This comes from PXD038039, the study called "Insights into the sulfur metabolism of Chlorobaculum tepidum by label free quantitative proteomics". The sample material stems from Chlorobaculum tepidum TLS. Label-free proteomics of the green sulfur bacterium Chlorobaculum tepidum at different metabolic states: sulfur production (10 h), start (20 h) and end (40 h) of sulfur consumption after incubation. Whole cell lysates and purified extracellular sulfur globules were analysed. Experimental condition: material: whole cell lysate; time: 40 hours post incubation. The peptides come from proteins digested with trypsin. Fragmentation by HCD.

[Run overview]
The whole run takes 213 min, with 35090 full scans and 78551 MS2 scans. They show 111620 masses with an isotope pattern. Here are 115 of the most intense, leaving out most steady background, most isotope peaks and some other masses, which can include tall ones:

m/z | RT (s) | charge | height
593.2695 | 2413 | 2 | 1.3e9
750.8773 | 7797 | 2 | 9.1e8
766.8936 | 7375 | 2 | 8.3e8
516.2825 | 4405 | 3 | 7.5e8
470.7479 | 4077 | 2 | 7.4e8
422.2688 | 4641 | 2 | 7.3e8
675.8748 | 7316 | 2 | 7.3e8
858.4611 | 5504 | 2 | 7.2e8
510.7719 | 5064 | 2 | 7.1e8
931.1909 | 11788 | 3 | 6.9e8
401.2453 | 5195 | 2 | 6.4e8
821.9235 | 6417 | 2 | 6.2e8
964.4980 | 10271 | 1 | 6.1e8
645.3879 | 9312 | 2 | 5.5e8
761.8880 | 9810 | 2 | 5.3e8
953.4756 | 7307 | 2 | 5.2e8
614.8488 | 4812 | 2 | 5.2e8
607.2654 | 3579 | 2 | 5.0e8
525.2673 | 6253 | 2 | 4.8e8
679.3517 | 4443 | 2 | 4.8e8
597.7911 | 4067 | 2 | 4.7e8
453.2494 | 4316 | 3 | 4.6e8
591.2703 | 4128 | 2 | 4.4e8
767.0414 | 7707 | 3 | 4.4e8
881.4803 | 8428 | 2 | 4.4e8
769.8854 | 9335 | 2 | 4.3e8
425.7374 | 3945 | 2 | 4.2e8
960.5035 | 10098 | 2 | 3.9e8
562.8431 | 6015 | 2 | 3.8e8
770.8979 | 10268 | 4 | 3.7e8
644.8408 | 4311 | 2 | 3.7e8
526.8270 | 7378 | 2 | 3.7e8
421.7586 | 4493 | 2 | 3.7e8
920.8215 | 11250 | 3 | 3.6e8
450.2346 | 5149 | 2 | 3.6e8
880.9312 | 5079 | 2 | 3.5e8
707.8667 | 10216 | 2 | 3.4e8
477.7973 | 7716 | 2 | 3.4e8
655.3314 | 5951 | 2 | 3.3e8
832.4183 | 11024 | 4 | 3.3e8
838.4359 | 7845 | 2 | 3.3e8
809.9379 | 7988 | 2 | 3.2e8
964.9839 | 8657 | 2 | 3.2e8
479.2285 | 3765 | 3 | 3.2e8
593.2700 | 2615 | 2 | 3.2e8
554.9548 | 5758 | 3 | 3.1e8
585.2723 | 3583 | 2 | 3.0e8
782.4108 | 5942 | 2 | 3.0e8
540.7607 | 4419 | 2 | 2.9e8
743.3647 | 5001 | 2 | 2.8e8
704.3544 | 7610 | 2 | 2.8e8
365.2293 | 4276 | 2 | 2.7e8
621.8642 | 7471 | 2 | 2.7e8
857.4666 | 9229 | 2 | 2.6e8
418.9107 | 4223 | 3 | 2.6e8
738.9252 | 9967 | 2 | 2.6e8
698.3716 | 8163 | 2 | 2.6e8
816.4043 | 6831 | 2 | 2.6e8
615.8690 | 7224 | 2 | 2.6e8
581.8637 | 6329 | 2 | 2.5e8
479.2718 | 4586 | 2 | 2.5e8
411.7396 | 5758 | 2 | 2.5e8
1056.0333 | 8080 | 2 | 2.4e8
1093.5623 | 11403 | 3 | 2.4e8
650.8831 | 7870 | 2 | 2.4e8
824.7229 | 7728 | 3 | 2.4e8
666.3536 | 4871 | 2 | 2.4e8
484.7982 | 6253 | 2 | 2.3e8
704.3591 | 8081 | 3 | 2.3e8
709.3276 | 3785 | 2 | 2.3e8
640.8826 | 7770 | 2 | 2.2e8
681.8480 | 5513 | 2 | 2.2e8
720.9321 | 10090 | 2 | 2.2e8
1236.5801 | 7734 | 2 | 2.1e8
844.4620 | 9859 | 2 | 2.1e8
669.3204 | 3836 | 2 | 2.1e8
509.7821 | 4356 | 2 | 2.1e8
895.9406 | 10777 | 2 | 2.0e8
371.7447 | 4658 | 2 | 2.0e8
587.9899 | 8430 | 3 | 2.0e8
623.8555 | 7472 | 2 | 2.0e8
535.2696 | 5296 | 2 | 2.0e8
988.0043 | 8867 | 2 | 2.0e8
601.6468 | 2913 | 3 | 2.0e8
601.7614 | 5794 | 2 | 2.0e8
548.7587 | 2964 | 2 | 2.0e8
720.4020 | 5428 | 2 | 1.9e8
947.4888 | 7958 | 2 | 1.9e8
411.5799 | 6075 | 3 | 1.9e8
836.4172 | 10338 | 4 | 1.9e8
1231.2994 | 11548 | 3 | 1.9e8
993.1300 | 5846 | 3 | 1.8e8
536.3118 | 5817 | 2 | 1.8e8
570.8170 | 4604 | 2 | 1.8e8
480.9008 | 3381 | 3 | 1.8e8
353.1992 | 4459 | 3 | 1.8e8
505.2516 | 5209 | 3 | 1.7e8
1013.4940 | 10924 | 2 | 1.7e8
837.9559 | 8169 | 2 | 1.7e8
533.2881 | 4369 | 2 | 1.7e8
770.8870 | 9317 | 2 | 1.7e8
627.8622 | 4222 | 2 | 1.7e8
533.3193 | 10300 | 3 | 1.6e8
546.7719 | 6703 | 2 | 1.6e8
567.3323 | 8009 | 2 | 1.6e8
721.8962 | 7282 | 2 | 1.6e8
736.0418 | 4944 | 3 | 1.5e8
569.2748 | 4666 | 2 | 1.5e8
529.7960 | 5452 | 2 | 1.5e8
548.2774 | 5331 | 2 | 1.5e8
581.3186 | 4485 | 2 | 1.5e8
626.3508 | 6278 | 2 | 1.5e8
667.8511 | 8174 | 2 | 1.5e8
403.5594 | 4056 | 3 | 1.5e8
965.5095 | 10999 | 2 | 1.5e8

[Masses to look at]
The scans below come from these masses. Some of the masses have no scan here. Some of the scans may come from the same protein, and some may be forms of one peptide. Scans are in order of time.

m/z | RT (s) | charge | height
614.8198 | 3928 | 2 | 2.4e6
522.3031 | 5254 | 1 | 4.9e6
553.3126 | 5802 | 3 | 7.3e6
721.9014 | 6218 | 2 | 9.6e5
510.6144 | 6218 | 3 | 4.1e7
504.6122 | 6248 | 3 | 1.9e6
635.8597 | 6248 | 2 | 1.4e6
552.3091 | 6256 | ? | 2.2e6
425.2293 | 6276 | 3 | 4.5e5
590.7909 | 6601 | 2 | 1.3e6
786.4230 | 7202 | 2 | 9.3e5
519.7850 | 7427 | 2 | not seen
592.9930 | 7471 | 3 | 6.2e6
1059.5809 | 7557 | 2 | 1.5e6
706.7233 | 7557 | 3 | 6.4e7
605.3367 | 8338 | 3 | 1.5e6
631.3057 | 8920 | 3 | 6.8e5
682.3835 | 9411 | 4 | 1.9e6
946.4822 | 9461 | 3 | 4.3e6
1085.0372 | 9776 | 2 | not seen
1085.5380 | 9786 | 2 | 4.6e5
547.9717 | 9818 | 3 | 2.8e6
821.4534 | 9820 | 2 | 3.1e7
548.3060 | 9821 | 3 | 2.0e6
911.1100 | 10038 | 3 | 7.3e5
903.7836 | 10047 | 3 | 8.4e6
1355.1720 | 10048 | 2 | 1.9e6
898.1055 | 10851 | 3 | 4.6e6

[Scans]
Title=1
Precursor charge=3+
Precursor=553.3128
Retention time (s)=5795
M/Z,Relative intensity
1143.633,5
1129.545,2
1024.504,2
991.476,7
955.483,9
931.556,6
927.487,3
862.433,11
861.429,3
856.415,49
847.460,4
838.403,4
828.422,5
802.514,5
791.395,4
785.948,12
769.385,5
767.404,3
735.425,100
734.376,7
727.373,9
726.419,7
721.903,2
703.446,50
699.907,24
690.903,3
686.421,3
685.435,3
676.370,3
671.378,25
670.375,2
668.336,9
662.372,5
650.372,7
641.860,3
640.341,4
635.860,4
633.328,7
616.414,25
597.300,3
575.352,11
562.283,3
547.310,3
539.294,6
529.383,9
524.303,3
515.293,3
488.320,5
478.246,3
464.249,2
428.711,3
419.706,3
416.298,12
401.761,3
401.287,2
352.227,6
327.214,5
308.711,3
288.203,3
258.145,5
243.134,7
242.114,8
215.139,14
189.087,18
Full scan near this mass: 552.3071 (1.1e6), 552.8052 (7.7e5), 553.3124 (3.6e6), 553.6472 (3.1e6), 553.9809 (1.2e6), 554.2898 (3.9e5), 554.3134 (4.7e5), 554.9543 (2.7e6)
Sequences that fit:
* STAVRPDEVSSILRK, 0.99
From: ATP synthase subunit alpha (atpA, Q8KAW8)
Marked peaks:
416.30: y3
529.38: y4
616.41: y5
308.71: y5++
703.45: y6
352.23: y6++
802.51: y7
401.76: y7++
931.56: y8
1143.63: y10
650.37: y11++
699.91: y12++
735.43: y13++
785.95: y14++
524.30: y14+++
189.09: b2
515.29: b5
727.37: b7
856.42: b8
428.71: b8++
955.48: b9
478.25: b9++
1129.55: b11
685.44: y6-H2O
686.42: y6-NH3
641.86: y11-NH3++
690.90: y12-H2O++
726.42: y13-H2O++
242.11: b3-H2O
838.40: b8-H2O
419.71: b8-H2O++
1024.50: b10-H2O
828.42: a8
927.49: a9
547.31: parent-H2O+++
327.21: internal-AVR

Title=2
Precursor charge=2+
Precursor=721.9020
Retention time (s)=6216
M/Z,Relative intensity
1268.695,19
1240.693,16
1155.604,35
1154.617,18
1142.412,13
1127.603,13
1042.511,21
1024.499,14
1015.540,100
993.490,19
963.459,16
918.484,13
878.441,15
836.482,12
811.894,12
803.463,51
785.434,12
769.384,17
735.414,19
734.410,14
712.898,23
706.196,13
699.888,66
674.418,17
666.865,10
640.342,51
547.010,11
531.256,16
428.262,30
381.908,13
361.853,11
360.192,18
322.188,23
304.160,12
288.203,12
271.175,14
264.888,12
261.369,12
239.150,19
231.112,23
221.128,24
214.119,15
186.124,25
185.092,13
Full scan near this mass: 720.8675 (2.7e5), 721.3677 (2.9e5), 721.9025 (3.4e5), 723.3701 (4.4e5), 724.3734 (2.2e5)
Sequences that fit:
* TAVRPDEVSSILR, 0.99
From: ATP synthase subunit alpha (atpA, Q8KAW8)
Marked peaks:
288.20: y2
674.42: y6
803.46: y7
918.48: y8
1015.54: y9
428.26: b4
640.34: b6
769.38: b7
1042.51: b10
1155.60: b11
1268.70: b12
271.18: y2-NH3
1154.62: y10-NH3
1024.50: b10-H2O
1127.60: a11
1240.69: a12
712.90: parent-H2O++

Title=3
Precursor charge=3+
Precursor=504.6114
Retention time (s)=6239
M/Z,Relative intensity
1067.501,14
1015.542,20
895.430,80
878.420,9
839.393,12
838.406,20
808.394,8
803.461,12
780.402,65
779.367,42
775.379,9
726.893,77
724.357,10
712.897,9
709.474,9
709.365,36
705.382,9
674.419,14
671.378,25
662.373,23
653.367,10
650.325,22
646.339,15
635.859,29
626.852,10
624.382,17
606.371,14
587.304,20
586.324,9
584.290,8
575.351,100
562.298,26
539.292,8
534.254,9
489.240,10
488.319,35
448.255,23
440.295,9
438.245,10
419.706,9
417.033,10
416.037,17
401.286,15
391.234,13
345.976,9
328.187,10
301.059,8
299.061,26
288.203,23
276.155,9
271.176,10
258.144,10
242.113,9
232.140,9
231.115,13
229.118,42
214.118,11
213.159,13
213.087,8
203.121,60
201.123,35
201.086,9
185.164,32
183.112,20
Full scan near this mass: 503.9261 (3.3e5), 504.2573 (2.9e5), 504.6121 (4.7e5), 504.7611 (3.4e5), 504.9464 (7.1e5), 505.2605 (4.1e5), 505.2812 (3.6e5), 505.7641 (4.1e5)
Relative to scan 2, the neutral mass is about 69.02 Da heavier. The peaks in common include that scan's y2, y6, y7 and y9. Shifted by that mass: scan 2's b6 to 709.37 (b7 here), b7 to 838.41 (b8 here).
Sequences that fit:
* ST[-18.0106]AVRPDEVSSILR, 0.80
* S[-18.0106]TAVRPDEVSSILR, 0.05
The site of the modification is ambiguous.
From: ATP synthase subunit alpha (atpA, Q8KAW8)
Marked peaks for the leading candidate:
288.20: y2
401.29: y3
488.32: y4
575.35: y5
674.42: y6
803.46: y7
1015.54: y9
586.32: y10++
635.86: y11++
671.38: y12++
712.90: y13++
242.11: b3
709.37: b7
838.41: b8
419.71: b8++
271.18: y2-NH3
626.85: y11-H2O++
662.37: y12-H2O++
214.12: a3

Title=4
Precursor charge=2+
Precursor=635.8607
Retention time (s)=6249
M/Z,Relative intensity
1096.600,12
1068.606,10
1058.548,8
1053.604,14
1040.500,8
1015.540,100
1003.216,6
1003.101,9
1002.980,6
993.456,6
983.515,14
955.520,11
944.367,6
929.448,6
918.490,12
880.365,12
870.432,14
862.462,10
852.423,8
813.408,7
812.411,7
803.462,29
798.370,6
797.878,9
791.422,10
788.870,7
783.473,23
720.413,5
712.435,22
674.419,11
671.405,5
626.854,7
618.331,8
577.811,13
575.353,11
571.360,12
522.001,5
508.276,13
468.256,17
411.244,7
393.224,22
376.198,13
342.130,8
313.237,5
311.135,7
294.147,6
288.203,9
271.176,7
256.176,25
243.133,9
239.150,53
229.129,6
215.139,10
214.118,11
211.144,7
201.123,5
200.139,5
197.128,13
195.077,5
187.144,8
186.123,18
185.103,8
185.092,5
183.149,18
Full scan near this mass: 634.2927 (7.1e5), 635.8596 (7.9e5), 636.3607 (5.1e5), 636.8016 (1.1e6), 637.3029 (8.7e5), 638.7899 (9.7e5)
Compared with scan 2, this peptide measures about 172.08 Da lighter. Shared peaks include scan 2's y2, y6, y7, y8 and y9. Shifted by that mass: scan 2's b4 to 256.18 (b2 here), b6 to 468.26 (b4 here), b10 to 870.43 (b8 here), b11 to 983.52 (b9 here), b12 to 1096.60 (b10 here).
Sequences that fit:
* VRPDEVSSILR, 0.99
From: ATP synthase subunit alpha (atpA, Q8KAW8)
Marked peaks:
288.20: y2
575.35: y5
674.42: y6
803.46: y7
918.49: y8
1015.54: y9
508.28: y9++
256.18: b2
468.26: b4
870.43: b8
983.52: b9
1096.60: b10
271.18: y2-NH3
577.81: y10-NH3++
239.15: b2-NH3
852.42: b8-H2O
955.52: a9
1068.61: a10
626.85: parent-H2O++
201.12: internal-SI
342.13: internal-PDE

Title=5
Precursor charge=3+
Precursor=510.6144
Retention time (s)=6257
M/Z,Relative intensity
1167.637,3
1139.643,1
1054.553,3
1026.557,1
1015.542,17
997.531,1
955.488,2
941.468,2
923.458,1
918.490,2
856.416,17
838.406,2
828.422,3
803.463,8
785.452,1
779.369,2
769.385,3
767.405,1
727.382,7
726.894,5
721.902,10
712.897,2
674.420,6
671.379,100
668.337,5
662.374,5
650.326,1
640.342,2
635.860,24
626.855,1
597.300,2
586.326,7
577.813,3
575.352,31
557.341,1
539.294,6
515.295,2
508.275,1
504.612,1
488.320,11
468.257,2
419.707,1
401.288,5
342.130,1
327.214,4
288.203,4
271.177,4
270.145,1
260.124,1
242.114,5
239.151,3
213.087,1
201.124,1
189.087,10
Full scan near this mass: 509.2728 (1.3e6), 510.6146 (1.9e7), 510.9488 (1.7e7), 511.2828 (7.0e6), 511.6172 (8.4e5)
Against scan 2, this peptide measures about 87.03 Da heavier. The two peak together, so the shorter may have broken off the longer in the ion source. Recurring here: that scan's y2, y6, y7, y8 and y9. Moved by the same mass: that scan's b4 to 515.30 (b5 here), b7 to 856.42 (b8 here).
Sequences that fit:
* STAVRPDEVSSILR, 0.99
From: ATP synthase subunit alpha (atpA, Q8KAW8)
Marked peaks:
288.20: y2
401.29: y3
488.32: y4
575.35: y5
674.42: y6
803.46: y7
918.49: y8
1015.54: y9
508.28: y9++
586.33: y10++
635.86: y11++
671.38: y12++
721.90: y13++
189.09: b2
260.12: b3
515.30: b5
856.42: b8
955.49: b9
271.18: y2-NH3
557.34: y5-H2O
785.45: y7-H2O
997.53: y9-H2O
577.81: y10-NH3++
626.86: y11-H2O++
662.37: y12-H2O++
712.90: y13-H2O++
242.11: b3-H2O
838.41: b8-H2O
419.71: b8-H2O++
828.42: a8
504.61: parent-H2O+++
201.12: internal-SI
213.09: internal-PD
327.21: internal-AVR
342.13: internal-PDE
468.26: internal-VRPD

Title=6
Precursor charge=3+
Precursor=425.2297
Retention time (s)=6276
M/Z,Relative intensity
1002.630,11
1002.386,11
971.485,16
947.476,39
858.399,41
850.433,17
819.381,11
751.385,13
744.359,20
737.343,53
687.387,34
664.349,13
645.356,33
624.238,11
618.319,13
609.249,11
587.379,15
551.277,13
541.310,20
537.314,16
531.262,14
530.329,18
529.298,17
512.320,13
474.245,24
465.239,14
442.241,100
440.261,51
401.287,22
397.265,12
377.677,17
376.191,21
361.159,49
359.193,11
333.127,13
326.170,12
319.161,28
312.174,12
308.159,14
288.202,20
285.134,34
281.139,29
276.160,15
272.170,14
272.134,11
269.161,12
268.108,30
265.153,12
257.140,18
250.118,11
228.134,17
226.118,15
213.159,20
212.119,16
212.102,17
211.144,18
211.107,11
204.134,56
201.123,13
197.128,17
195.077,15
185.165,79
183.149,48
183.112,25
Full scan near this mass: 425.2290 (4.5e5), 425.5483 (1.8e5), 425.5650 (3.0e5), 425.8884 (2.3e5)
Sequences that fit:
* VINPLGEPIDGK with a sodium ion in place of a proton (+21.982 Da); the site is not settled, 0.90
From: ATP synthase subunit alpha (atpA, Q8KAW8)
Marked peaks:
204.13: y2
319.16: y3
529.30: y5
265.15: y5++
737.34: y7
850.43: y8
947.48: y9
474.25: y9++
531.26: y10++
213.16: b2
465.24: y9-H2O++
185.17: a2
326.17: internal-PID

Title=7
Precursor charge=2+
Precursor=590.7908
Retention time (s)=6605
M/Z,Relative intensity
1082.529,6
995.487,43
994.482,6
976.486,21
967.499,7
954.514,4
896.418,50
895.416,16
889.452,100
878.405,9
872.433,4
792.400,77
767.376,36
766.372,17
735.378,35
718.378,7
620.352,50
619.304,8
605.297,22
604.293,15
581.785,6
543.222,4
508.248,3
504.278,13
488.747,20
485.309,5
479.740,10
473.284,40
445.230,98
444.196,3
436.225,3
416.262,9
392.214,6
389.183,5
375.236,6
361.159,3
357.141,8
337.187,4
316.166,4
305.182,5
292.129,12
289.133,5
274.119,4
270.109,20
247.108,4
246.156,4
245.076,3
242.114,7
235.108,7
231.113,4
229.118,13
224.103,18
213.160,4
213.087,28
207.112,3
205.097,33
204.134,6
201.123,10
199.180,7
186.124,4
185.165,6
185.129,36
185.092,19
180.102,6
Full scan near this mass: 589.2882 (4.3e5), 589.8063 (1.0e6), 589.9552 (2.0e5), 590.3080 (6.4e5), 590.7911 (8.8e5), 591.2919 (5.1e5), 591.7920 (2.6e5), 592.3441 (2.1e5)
Sequences that fit:
* GFSPGDFGGIAR, 0.99
From: Collagenase (prtC, Q8KB99)
Marked peaks:
246.16: y2
416.26: y4
473.28: y5
620.35: y6
735.38: y7
792.40: y8
889.45: y9
445.23: y9++
976.49: y10
488.75: y10++
205.10: b2
292.13: b3
389.18: b4
872.43: y9-NH3
436.23: y9-H2O++
479.74: y10-H2O++
274.12: b3-H2O
543.22: b6-H2O
581.79: parent-H2O++
185.09: internal-SP
207.11: internal-FS-CO
224.10: internal-SPG-H2O
235.11: internal-FS
242.11: internal-SPG
270.11: internal-PGD
357.14: internal-SPGD
Likely also present: ALVEFDESIR, 2+, precursor 589.81. Ions: b2 185.13, y3 375.24, y4 504.28, y5 619.30, y6 766.37, y7 895.42, y8 994.48

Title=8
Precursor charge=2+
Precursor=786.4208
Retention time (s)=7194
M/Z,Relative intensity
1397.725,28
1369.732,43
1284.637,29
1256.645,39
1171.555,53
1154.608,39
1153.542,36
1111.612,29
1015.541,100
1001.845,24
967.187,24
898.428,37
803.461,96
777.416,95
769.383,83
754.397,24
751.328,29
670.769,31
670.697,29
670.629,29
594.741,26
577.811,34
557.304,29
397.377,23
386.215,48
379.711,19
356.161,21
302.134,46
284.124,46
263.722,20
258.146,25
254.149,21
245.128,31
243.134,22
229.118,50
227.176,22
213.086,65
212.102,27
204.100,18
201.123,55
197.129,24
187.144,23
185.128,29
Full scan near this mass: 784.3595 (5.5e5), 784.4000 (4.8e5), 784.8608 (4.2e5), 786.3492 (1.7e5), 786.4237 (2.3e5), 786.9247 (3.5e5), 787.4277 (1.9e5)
Compared with scan 5, the neutral mass is about 42.01 Da heavier. Shared peaks include that scan's y7 and y9. Shifted by that mass: scan 5's b3 to 302.13, b5 to 557.30, b8 to 898.43.
Sequences that fit:
* [+42.0106]-STAVRPDEVSSILR, 0.99
From: ATP synthase subunit alpha (atpA, Q8KAW8)
Marked peaks:
803.46: y7
1015.54: y9
302.13: b3
557.30: b5
769.38: b7
898.43: b8
1171.56: b11
1284.64: b12
1397.73: b13
1154.61: y10-NH3
577.81: y10-NH3++
213.09: b2-H2O
284.12: b3-H2O
1153.54: b11-H2O
1256.65: a12
1369.73: a13
777.42: parent-H2O++
201.12: internal-SI
227.18: internal-IL
229.12: internal-EV

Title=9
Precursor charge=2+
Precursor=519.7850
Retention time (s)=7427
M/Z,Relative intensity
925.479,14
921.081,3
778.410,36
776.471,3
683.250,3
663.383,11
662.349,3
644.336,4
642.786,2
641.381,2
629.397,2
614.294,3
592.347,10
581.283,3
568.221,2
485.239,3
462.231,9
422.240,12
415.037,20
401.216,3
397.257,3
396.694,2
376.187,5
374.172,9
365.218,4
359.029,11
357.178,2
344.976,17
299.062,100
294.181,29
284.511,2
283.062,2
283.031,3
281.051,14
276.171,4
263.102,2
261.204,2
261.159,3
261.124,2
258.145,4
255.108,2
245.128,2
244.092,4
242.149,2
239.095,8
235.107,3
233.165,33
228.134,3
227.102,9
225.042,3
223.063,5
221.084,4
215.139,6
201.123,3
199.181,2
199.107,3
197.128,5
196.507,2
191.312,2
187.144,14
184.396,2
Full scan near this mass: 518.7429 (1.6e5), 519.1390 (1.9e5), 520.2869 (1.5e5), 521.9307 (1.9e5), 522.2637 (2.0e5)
Sequences that fit:
* LFDAGIGAFK, 0.99
From: Collagenase (prtC, Q8KB99)
Marked peaks:
294.18: y2
365.22: y3
422.24: y4
592.35: y6
663.38: y7
778.41: y8
925.48: y9
261.16: b2
376.19: b3
276.17: y2-H2O
233.17: a2
228.13: internal-GIG
242.15: internal-AGI
244.09: internal-DAG
357.18: internal-DAGI

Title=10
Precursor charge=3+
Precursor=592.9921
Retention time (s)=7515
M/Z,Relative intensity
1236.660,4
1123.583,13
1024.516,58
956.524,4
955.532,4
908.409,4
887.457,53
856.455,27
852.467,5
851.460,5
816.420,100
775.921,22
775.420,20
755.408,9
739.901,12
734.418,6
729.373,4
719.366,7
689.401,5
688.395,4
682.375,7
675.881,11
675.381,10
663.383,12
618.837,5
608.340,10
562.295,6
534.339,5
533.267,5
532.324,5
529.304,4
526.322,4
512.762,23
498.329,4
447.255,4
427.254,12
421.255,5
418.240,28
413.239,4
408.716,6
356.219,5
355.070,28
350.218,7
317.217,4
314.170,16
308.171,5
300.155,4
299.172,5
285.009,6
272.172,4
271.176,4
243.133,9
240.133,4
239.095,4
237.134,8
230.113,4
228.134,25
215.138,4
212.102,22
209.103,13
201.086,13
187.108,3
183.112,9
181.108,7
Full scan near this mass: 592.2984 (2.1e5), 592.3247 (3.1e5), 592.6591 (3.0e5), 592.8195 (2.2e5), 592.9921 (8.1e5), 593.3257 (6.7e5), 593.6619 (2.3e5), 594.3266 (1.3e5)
Sequences that fit:
* AGVAEILVHAPSVDSGVR, 0.99
From: Collagenase (prtC, Q8KB99)
Marked peaks:
418.24: y4
533.27: y5
719.37: y7
816.42: y8
408.72: y8++
887.46: y9
1024.52: y10
512.76: y10++
1123.58: y11
562.30: y11++
1236.66: y12
618.84: y12++
675.38: y13++
739.90: y14++
775.42: y15++
228.13: b3
299.17: b4
271.18: a4
181.11: internal-HA-CO
187.11: internal-SV
201.09: internal-AE
209.10: internal-HA
215.14: internal-EI-CO
237.13: internal-VH
243.13: internal-EI
300.16: internal-VAE
308.17: internal-VHA
314.17: internal-AEI
350.22: internal-LVH
356.22: internal-EIL
413.24: internal-VAEI
421.26: internal-LVHA
427.25: internal-AEIL
675.88: y13++ iso1
775.92: y15++ iso1
Likely also present: LDKEPVIEYLQSNVK, 3+, precursor 592.32. Ions: y4 447.26, b6 682.38, y6 688.40, y7 851.46

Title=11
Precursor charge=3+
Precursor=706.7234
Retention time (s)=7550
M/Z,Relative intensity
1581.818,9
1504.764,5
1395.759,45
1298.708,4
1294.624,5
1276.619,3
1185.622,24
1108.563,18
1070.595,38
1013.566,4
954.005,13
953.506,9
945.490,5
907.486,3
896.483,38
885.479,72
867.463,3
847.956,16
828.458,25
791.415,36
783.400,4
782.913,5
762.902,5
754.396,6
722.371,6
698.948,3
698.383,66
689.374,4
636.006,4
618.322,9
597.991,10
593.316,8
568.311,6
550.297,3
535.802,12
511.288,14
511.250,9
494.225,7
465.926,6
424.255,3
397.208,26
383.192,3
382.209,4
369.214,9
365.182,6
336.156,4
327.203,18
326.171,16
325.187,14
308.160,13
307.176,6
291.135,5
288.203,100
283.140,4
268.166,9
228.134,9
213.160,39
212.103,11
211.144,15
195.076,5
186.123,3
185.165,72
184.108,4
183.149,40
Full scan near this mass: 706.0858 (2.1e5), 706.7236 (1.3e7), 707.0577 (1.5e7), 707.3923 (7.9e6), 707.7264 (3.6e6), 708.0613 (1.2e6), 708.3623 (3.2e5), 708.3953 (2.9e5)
Relative to scan 6, the neutral mass is about 844.48 Da heavier. The peaks in common include that scan's b2. Shifted by that mass, divided by the ion's charge: scan 6's y7 to 1581.82 (y15 here), y9++ to 896.48 (y17++ here), y10++ to 953.51 (y18++ here).
Sequences that fit:
* VINPLGEPIDGKGPINTDIR, 0.99
From: ATP synthase subunit alpha (atpA, Q8KAW8)
Marked peaks:
288.20: y2
618.32: y5
828.46: y7
885.48: y8
1013.57: y9
1070.60: y10
535.80: y10++
1185.62: y11
593.32: y11++
1298.71: y12
1395.76: y13
698.38: y13++
762.90: y14++
1581.82: y15
791.42: y15++
847.96: y16++
896.48: y17++
597.99: y17+++
953.51: y18++
636.01: y18+++
213.16: b2
327.20: b3
424.26: b4
867.46: y8-H2O
689.37: y13-H2O++
754.40: y14-NH3++
185.17: a2
183.15: internal-PL-CO
184.11: internal-NP-CO
186.12: internal-GK
211.14: internal-PL
212.10: internal-NP
228.13: internal-IN
268.17: internal-PLG
325.19: internal-INP
326.17: internal-PID
382.21: internal-NPLG
383.19: internal-PIDG
397.21: internal-PLGE
511.29: internal-PIDGK
568.31: internal-PIDGKG
954.01: y18++ iso1

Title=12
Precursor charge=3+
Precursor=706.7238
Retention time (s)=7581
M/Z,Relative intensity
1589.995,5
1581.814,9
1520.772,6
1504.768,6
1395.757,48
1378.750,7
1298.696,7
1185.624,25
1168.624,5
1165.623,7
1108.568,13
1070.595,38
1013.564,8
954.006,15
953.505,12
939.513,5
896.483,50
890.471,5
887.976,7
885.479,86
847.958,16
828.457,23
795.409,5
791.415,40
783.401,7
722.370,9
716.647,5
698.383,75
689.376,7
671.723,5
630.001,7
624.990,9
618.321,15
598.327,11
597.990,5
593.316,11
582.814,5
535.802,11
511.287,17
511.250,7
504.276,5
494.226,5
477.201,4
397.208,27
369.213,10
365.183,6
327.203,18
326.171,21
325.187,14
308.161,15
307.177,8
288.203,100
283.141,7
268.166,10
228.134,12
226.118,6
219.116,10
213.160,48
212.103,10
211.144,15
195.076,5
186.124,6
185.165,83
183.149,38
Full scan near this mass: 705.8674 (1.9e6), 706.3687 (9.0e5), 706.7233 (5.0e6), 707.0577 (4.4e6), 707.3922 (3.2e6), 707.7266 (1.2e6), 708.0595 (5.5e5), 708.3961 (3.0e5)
The same precursor as scan 11. The peaks in common include scan 11's y13, y13++, y15, y15++, y16++, y17++, y17+++ and y18++.
Sequences that fit:
* VINPLGEPIDGKGPINTDIR, 0.99
From: ATP synthase subunit alpha (atpA, Q8KAW8)
Marked peaks:
288.20: y2
504.28: y4
618.32: y5
828.46: y7
885.48: y8
1013.56: y9
1070.60: y10
535.80: y10++
1185.62: y11
593.32: y11++
1298.70: y12
1395.76: y13
698.38: y13++
1581.81: y15
791.42: y15++
847.96: y16++
896.48: y17++
597.99: y17+++
953.51: y18++
213.16: b2
327.20: b3
689.38: y13-H2O++
887.98: y17-NH3++
185.17: a2
183.15: internal-PL-CO
186.12: internal-GK
211.14: internal-PL
212.10: internal-NP
228.13: internal-IN
268.17: internal-PLG
325.19: internal-INP
326.17: internal-PID
397.21: internal-PLGE
511.29: internal-PIDGK
598.33: y17+++ iso1
954.01: y18++ iso1

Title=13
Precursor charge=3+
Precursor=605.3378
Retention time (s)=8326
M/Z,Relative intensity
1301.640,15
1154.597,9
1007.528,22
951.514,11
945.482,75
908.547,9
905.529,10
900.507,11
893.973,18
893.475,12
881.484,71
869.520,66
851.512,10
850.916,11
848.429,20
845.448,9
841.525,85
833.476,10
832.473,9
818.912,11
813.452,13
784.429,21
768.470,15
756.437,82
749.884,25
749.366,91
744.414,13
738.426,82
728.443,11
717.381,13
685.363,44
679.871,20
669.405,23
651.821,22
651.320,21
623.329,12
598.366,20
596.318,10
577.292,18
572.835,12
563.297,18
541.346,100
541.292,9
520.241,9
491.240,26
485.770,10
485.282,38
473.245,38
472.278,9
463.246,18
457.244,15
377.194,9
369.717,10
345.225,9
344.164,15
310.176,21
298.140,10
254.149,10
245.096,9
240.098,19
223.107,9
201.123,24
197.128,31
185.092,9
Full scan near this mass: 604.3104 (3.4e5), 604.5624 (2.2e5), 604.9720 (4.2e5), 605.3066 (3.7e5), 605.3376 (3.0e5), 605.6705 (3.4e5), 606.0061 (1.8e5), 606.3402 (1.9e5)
Sequences that fit:
* RTNILASIPVGEAM[+15.9949]LGR, 0.99
From: ATP synthase subunit alpha (atpA, Q8KAW8)
Marked peaks:
345.23: y3
563.30: y5
749.37: y7
848.43: y8
945.48: y9
473.25: y9++
485.28: b4
598.37: b5
669.41: b6
756.44: b7
869.52: b8
685.36: y7-CH4SO
784.43: y8-CH4SO
881.48: y9-CH4SO
738.43: b7-H2O
369.72: b7-H2O++
851.51: b8-H2O
728.44: a7
841.53: a8
254.15: internal-PVG
Likely also present: ISDPVM[+15.9949]FGHAVSVFYK, 3+, precursor 604.97. Ions: b2 201.12, y2 310.18, y3 457.24, y7 813.45, y9 1007.53, y10 1154.60, y11 1301.64

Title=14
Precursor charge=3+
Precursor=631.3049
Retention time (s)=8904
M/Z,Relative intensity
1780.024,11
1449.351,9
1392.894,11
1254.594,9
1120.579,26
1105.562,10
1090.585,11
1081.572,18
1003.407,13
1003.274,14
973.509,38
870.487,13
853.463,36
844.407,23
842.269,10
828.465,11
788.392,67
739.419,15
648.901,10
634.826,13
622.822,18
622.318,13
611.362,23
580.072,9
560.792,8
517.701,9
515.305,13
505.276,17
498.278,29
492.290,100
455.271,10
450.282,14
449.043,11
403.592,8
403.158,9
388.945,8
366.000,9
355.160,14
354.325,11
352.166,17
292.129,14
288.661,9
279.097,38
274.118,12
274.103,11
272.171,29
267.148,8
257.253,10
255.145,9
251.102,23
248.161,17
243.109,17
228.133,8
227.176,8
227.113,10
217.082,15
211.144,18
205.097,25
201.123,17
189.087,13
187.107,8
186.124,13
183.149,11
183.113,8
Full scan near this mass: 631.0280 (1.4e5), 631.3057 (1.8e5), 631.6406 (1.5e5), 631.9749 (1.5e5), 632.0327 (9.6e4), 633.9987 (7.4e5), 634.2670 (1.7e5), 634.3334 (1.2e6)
Sequences that fit:
* GFSEGFFFGKPADAWTK, 0.90
From: Collagenase (prtC, Q8KB99)
Marked peaks:
248.16: y2
505.28: y4
788.39: y7
973.51: y9
1120.58: y10
560.79: y10++
844.41: y15++
205.10: b2
292.13: b3
274.12: b3-H2O
403.16: b4-H2O
1254.59: b12-H2O
274.10: internal-SEG
352.17: internal-GFF
355.16: internal-PADA

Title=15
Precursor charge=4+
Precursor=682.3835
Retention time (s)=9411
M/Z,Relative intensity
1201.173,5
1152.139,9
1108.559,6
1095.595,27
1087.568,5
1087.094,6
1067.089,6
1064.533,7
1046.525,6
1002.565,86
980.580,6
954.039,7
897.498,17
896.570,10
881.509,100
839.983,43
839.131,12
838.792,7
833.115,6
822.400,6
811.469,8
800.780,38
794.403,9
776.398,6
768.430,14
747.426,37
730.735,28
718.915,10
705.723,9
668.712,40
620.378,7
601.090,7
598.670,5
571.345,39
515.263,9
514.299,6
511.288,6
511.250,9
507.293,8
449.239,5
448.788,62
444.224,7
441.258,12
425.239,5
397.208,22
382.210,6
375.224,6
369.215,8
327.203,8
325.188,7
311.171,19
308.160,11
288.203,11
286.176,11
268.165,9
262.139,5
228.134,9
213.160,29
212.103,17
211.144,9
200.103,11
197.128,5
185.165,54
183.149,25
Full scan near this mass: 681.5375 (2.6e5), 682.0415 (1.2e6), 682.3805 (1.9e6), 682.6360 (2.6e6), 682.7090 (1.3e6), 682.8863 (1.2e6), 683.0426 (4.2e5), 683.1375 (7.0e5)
Against scan 12, the neutral mass is about 608.36 Da heavier. Recurring here: that scan's b2 and b3. Moved by the same mass, divided by the ion's charge: that scan's y2 to 896.57 (y7 here), y10++ to 839.98 (y15++ here), y11++ to 897.50 (y16++ here), y13++ to 1002.57 (y18++ here), y15++ to 1095.60 (y20++ here).
Sequences that fit:
* VINPLGEPIDGKGPINTDIRLPLER, 0.99
From: ATP synthase subunit alpha (atpA, Q8KAW8)
Marked peaks:
514.30: y4
896.57: y7
448.79: y7++
718.92: y12++
747.43: y13++
811.47: y14++
839.98: y15++
897.50: y16++
598.67: y16+++
954.04: y17++
1002.57: y18++
668.71: y18+++
1067.09: y19++
1095.60: y20++
730.74: y20+++
1152.14: y21++
768.43: y21+++
800.78: y22+++
838.79: y23+++
213.16: b2
327.20: b3
1087.09: y20-NH3++
1087.57: b11-H2O
185.17: a2
183.15: internal-PL-CO
211.14: internal-PL
212.10: internal-NP
228.13: internal-IN
268.17: internal-PLG
325.19: internal-INP
382.21: internal-NPLG
397.21: internal-PLGE
511.29: internal-PIDGK
839.13: y23+++ iso1

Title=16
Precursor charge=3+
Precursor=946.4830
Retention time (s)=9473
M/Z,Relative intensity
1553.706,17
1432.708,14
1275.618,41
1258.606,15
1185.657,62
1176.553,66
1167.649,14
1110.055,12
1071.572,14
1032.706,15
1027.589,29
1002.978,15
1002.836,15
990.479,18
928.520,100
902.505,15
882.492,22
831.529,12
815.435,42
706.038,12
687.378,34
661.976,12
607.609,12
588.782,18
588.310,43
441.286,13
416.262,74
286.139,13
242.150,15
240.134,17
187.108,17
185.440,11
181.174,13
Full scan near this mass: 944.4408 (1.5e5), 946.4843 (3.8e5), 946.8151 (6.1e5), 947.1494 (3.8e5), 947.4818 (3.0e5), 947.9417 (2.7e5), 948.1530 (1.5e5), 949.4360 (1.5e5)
Sequences that fit:
* KQLAGFESEADVYDVGTVLQVGDGIAR, 0.90
From: ATP synthase subunit alpha (atpA, Q8KAW8)
Marked peaks:
416.26: y4
588.31: y6
687.38: y7
815.44: y8
928.52: y9
1027.59: y10
1185.66: y12
441.29: b4
990.48: b9
1176.55: b11
588.78: b11++
1275.62: b12
1553.71: b14
1167.65: y12-H2O
240.13: b2-NH3
242.15: internal-QL
286.14: internal-ADV

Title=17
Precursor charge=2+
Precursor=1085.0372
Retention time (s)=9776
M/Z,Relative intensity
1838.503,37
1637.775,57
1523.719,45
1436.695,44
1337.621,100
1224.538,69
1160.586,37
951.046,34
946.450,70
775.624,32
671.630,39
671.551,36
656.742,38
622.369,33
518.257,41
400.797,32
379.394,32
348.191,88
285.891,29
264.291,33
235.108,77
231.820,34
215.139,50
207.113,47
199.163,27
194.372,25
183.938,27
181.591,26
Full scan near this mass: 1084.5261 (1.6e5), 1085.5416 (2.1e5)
Sequences that fit:
* AYLALNSVIYDAELDEVDR, 0.99
From: Collagenase (prtC, Q8KB99)
Marked peaks:
518.26: y4
946.45: y8
1224.54: y10
1337.62: y11
1436.70: y12
1523.72: y13
1637.78: y14
235.11: b2
348.19: b3
207.11: a2

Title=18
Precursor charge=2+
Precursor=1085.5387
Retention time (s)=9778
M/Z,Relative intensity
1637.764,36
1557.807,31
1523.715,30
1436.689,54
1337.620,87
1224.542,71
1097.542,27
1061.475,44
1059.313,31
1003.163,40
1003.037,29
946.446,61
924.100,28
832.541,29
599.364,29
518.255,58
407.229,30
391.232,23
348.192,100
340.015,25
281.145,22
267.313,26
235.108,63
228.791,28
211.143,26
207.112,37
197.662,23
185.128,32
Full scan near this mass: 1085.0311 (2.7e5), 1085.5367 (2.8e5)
Sequences that fit:
* AYLALNSVIYDAELDEVDR with an M+1 precursor, 0.99
From: Collagenase (prtC, Q8KB99)
Marked peaks:
518.26: y4
946.45: y8
1061.48: y9
1224.54: y10
1337.62: y11
1436.69: y12
1523.72: y13
1637.76: y14
235.11: b2
348.19: b3
207.11: a2
185.13: internal-LA

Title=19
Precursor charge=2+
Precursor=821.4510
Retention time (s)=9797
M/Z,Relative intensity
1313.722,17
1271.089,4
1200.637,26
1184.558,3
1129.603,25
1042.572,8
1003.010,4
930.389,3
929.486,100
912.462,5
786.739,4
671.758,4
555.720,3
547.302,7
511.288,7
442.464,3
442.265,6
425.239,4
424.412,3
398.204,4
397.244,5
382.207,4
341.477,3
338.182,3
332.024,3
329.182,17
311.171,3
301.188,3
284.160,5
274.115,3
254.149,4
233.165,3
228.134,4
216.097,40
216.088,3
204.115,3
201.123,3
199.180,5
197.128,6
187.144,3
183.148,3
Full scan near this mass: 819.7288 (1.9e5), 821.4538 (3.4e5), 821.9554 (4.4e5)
Sequences that fit:
* TNILASIPVGEAMLGR, 0.90
From: ATP synthase subunit alpha (atpA, Q8KAW8)
Marked peaks:
547.30: y5
929.49: y9
1042.57: y10
1129.60: y11
1200.64: y12
1313.72: y13
216.10: b2
329.18: b3
442.27: b4
912.46: y9-NH3
311.17: b3-H2O
425.24: b4-NH3
301.19: a3
197.13: internal-PV
201.12: internal-SI
228.13: internal-NI
254.15: internal-PVG
397.24: internal-SIPV

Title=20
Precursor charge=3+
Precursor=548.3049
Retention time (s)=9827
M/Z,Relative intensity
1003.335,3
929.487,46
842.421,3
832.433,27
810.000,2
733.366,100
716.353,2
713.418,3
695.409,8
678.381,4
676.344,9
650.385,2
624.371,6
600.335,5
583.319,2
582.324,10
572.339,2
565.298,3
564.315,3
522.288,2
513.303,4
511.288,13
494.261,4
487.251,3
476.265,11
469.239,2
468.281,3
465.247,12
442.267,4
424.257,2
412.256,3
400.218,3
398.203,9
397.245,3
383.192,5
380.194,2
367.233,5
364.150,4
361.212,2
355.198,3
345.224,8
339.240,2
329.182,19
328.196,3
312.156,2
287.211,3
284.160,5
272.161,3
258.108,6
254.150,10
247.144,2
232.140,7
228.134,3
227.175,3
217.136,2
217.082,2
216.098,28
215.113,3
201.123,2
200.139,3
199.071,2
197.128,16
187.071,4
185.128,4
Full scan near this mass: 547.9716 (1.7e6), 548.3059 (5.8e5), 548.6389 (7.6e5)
Sequences that fit:
* TNILASIPVGEAMLGR with an M+1 precursor, 0.99
From: ATP synthase subunit alpha (atpA, Q8KAW8)
Marked peaks:
232.14: y2
345.22: y3
476.27: y4
676.34: y6
733.37: y7
832.43: y8
929.49: y9
465.25: y9++
216.10: b2
329.18: b3
442.27: b4
513.30: b5
600.34: b6
713.42: b7
215.11: y2-NH3
328.20: y3-NH3
199.07: b2-NH3
312.16: b3-NH3
424.26: b4-H2O
582.32: b6-H2O
695.41: b7-H2O
572.34: a6
185.13: internal-LA
187.07: internal-GE
197.13: internal-PV
200.14: internal-NI-CO
201.12: internal-SI
227.18: internal-IL
228.13: internal-NI
254.15: internal-PVG
258.11: internal-GEA
272.16: internal-LAS
367.23: internal-IPVG
383.19: internal-PVGE
397.25: internal-SIPV
412.26: internal-NILA

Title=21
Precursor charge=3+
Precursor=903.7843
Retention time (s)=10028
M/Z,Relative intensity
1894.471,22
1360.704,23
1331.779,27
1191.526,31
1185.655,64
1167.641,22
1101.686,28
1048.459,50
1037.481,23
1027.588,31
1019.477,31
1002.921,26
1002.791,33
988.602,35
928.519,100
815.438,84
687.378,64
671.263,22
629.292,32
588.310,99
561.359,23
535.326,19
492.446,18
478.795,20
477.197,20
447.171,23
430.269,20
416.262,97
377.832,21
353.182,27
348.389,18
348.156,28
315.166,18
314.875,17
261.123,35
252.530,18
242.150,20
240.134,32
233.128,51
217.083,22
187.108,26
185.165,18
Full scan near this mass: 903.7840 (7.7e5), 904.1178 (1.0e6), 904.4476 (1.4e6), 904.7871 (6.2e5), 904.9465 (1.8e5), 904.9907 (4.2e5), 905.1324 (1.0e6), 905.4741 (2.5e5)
Compared with scan 16, this peptide measures about 128.10 Da lighter. Recurring here: scan 16's y4, y6, y7, y8, y9, y10 and y12. Moved by the same mass: that scan's b11 to 1048.46 (b10 here).
Sequences that fit:
* QLAGFESEADVYDVGTVLQVGDGIAR, 0.90
From: ATP synthase subunit alpha (atpA, Q8KAW8)
Marked peaks:
416.26: y4
588.31: y6
687.38: y7
815.44: y8
928.52: y9
1027.59: y10
1185.66: y12
242.15: b2
1048.46: b10
1167.64: y12-H2O
353.18: b4-NH3
629.29: b6-NH3
217.08: internal-ES

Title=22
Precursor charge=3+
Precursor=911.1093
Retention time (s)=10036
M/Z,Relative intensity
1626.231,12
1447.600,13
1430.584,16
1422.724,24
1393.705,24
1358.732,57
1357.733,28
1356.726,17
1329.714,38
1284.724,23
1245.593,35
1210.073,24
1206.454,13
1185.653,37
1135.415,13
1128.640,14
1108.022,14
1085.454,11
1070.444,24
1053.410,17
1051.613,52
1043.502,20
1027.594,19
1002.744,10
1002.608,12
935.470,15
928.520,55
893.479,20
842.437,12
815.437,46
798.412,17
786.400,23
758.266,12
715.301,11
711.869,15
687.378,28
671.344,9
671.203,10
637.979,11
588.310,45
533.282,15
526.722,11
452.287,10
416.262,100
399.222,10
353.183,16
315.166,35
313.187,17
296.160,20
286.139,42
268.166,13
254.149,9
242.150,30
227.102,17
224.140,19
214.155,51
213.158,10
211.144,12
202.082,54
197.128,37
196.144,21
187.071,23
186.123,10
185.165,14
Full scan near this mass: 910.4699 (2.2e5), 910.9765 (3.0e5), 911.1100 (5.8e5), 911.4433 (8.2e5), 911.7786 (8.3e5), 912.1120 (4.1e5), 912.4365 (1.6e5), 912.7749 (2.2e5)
Compared with scan 21, the neutral mass is about 21.97 Da heavier. Shared peaks include scan 21's b2, y4, y6, y7, y8, y9, y10 and y12.
Sequences that fit:
* QLAGFESEADVYDVGTVLQVGDGIAR, carrying a sodium ion in place of a proton (+21.982 Da) at an undetermined site, 0.90
From: ATP synthase subunit alpha (atpA, Q8KAW8)
Marked peaks:
416.26: y4
588.31: y6
687.38: y7
815.44: y8
928.52: y9
1027.59: y10
1128.64: y11
1185.65: y12
1284.72: y13
842.44: y16++
935.47: y18++
1043.50: y20++
1108.02: y21++
1210.07: y23++
1245.59: y24++
242.15: b2
313.19: b3
1447.60: b13
798.41: y8-NH3
224.14: b2-H2O
296.16: b3-NH3
353.18: b4-NH3
1430.58: b13-NH3
214.16: a2
185.17: internal-VL-CO
187.07: internal-AD
213.16: internal-VL
286.14: internal-ADV

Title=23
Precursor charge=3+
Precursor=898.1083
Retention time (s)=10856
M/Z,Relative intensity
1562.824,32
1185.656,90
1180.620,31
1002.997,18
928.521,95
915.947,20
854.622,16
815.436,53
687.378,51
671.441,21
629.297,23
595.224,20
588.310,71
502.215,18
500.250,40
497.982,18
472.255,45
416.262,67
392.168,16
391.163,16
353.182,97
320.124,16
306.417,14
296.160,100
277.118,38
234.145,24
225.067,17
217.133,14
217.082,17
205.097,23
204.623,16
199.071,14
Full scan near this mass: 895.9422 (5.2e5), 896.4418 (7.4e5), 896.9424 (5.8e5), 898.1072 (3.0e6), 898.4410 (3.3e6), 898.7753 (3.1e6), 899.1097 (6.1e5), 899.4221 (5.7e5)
Against scan 21, the neutral mass is about 17.03 Da lighter. The peaks in common include that scan's y4, y6, y7, y8, y9 and y12.
Sequences that fit:
* [-17.0265]-QLAGFESEADVYDVGTVLQVGDGIAR, 0.90
From: ATP synthase subunit alpha (atpA, Q8KAW8)
Marked peaks:
416.26: y4
588.31: y6
687.38: y7
815.44: y8
928.52: y9
1185.66: y12
1562.82: y15
296.16: b3
353.18: b4
500.25: b5
629.30: b6
472.26: a5
199.07: internal-ES-H2O
205.10: internal-GF
217.08: internal-ES
277.12: internal-FE

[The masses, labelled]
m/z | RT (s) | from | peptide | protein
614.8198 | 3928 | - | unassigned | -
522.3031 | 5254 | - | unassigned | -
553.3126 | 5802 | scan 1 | STAVRPDEVSSILRK | atpA
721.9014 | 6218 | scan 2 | TAVRPDEVSSILR | atpA
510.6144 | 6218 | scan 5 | STAVRPDEVSSILR | atpA
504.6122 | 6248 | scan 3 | ST[-18.0106]AVRPDEVSSILR (site uncertain) | atpA
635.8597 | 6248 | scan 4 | VRPDEVSSILR | atpA
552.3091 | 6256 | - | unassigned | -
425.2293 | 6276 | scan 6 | VINPLGEPIDGK with a sodium ion in place of a proton (+21.982 Da); the site is not settled | atpA
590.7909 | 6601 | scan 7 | GFSPGDFGGIAR | prtC
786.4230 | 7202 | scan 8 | [+42.0106]-STAVRPDEVSSILR | atpA
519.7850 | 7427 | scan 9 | LFDAGIGAFK | prtC
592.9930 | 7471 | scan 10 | AGVAEILVHAPSVDSGVR | prtC
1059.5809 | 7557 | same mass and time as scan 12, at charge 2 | VINPLGEPIDGKGPINTDIR | atpA
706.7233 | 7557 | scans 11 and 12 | VINPLGEPIDGKGPINTDIR | atpA
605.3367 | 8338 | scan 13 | RTNILASIPVGEAM[+15.9949]LGR | atpA
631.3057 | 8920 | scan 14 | GFSEGFFFGKPADAWTK | prtC
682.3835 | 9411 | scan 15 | VINPLGEPIDGKGPINTDIRLPLER | atpA
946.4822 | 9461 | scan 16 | KQLAGFESEADVYDVGTVLQVGDGIAR | atpA
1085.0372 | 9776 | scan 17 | AYLALNSVIYDAELDEVDR | prtC
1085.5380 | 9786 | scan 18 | AYLALNSVIYDAELDEVDR with an M+1 precursor | prtC
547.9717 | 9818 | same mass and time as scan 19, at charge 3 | TNILASIPVGEAMLGR | atpA
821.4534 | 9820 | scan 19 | TNILASIPVGEAMLGR | atpA
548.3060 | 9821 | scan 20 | TNILASIPVGEAMLGR with an M+1 precursor | atpA
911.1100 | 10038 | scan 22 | QLAGFESEADVYDVGTVLQVGDGIAR plus a sodium ion in place of a proton (+21.982 Da), site not determined | atpA
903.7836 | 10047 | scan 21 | QLAGFESEADVYDVGTVLQVGDGIAR | atpA
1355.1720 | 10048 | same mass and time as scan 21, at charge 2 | QLAGFESEADVYDVGTVLQVGDGIAR | atpA
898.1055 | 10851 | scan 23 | [-17.0265]-QLAGFESEADVYDVGTVLQVGDGIAR | atpA

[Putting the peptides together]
- Scans 1, 2, 3, 4, 5, 6, 8, 11, 12, 13, 15, 16, 19, 20, 21, 22 and 23: 11 peptides of ATP synthase subunit alpha (atpA, Q8KAW8). These scans cover residues 2-42 and 92-133 of its 526 residues.
- Scans 7, 9, 10, 14, 17 and 18: 5 peptides of Collagenase (prtC, Q8KB99). These scans cover residues 43-54, 63-81, 237-246, 302-318 and 341-358 of its 411 residues.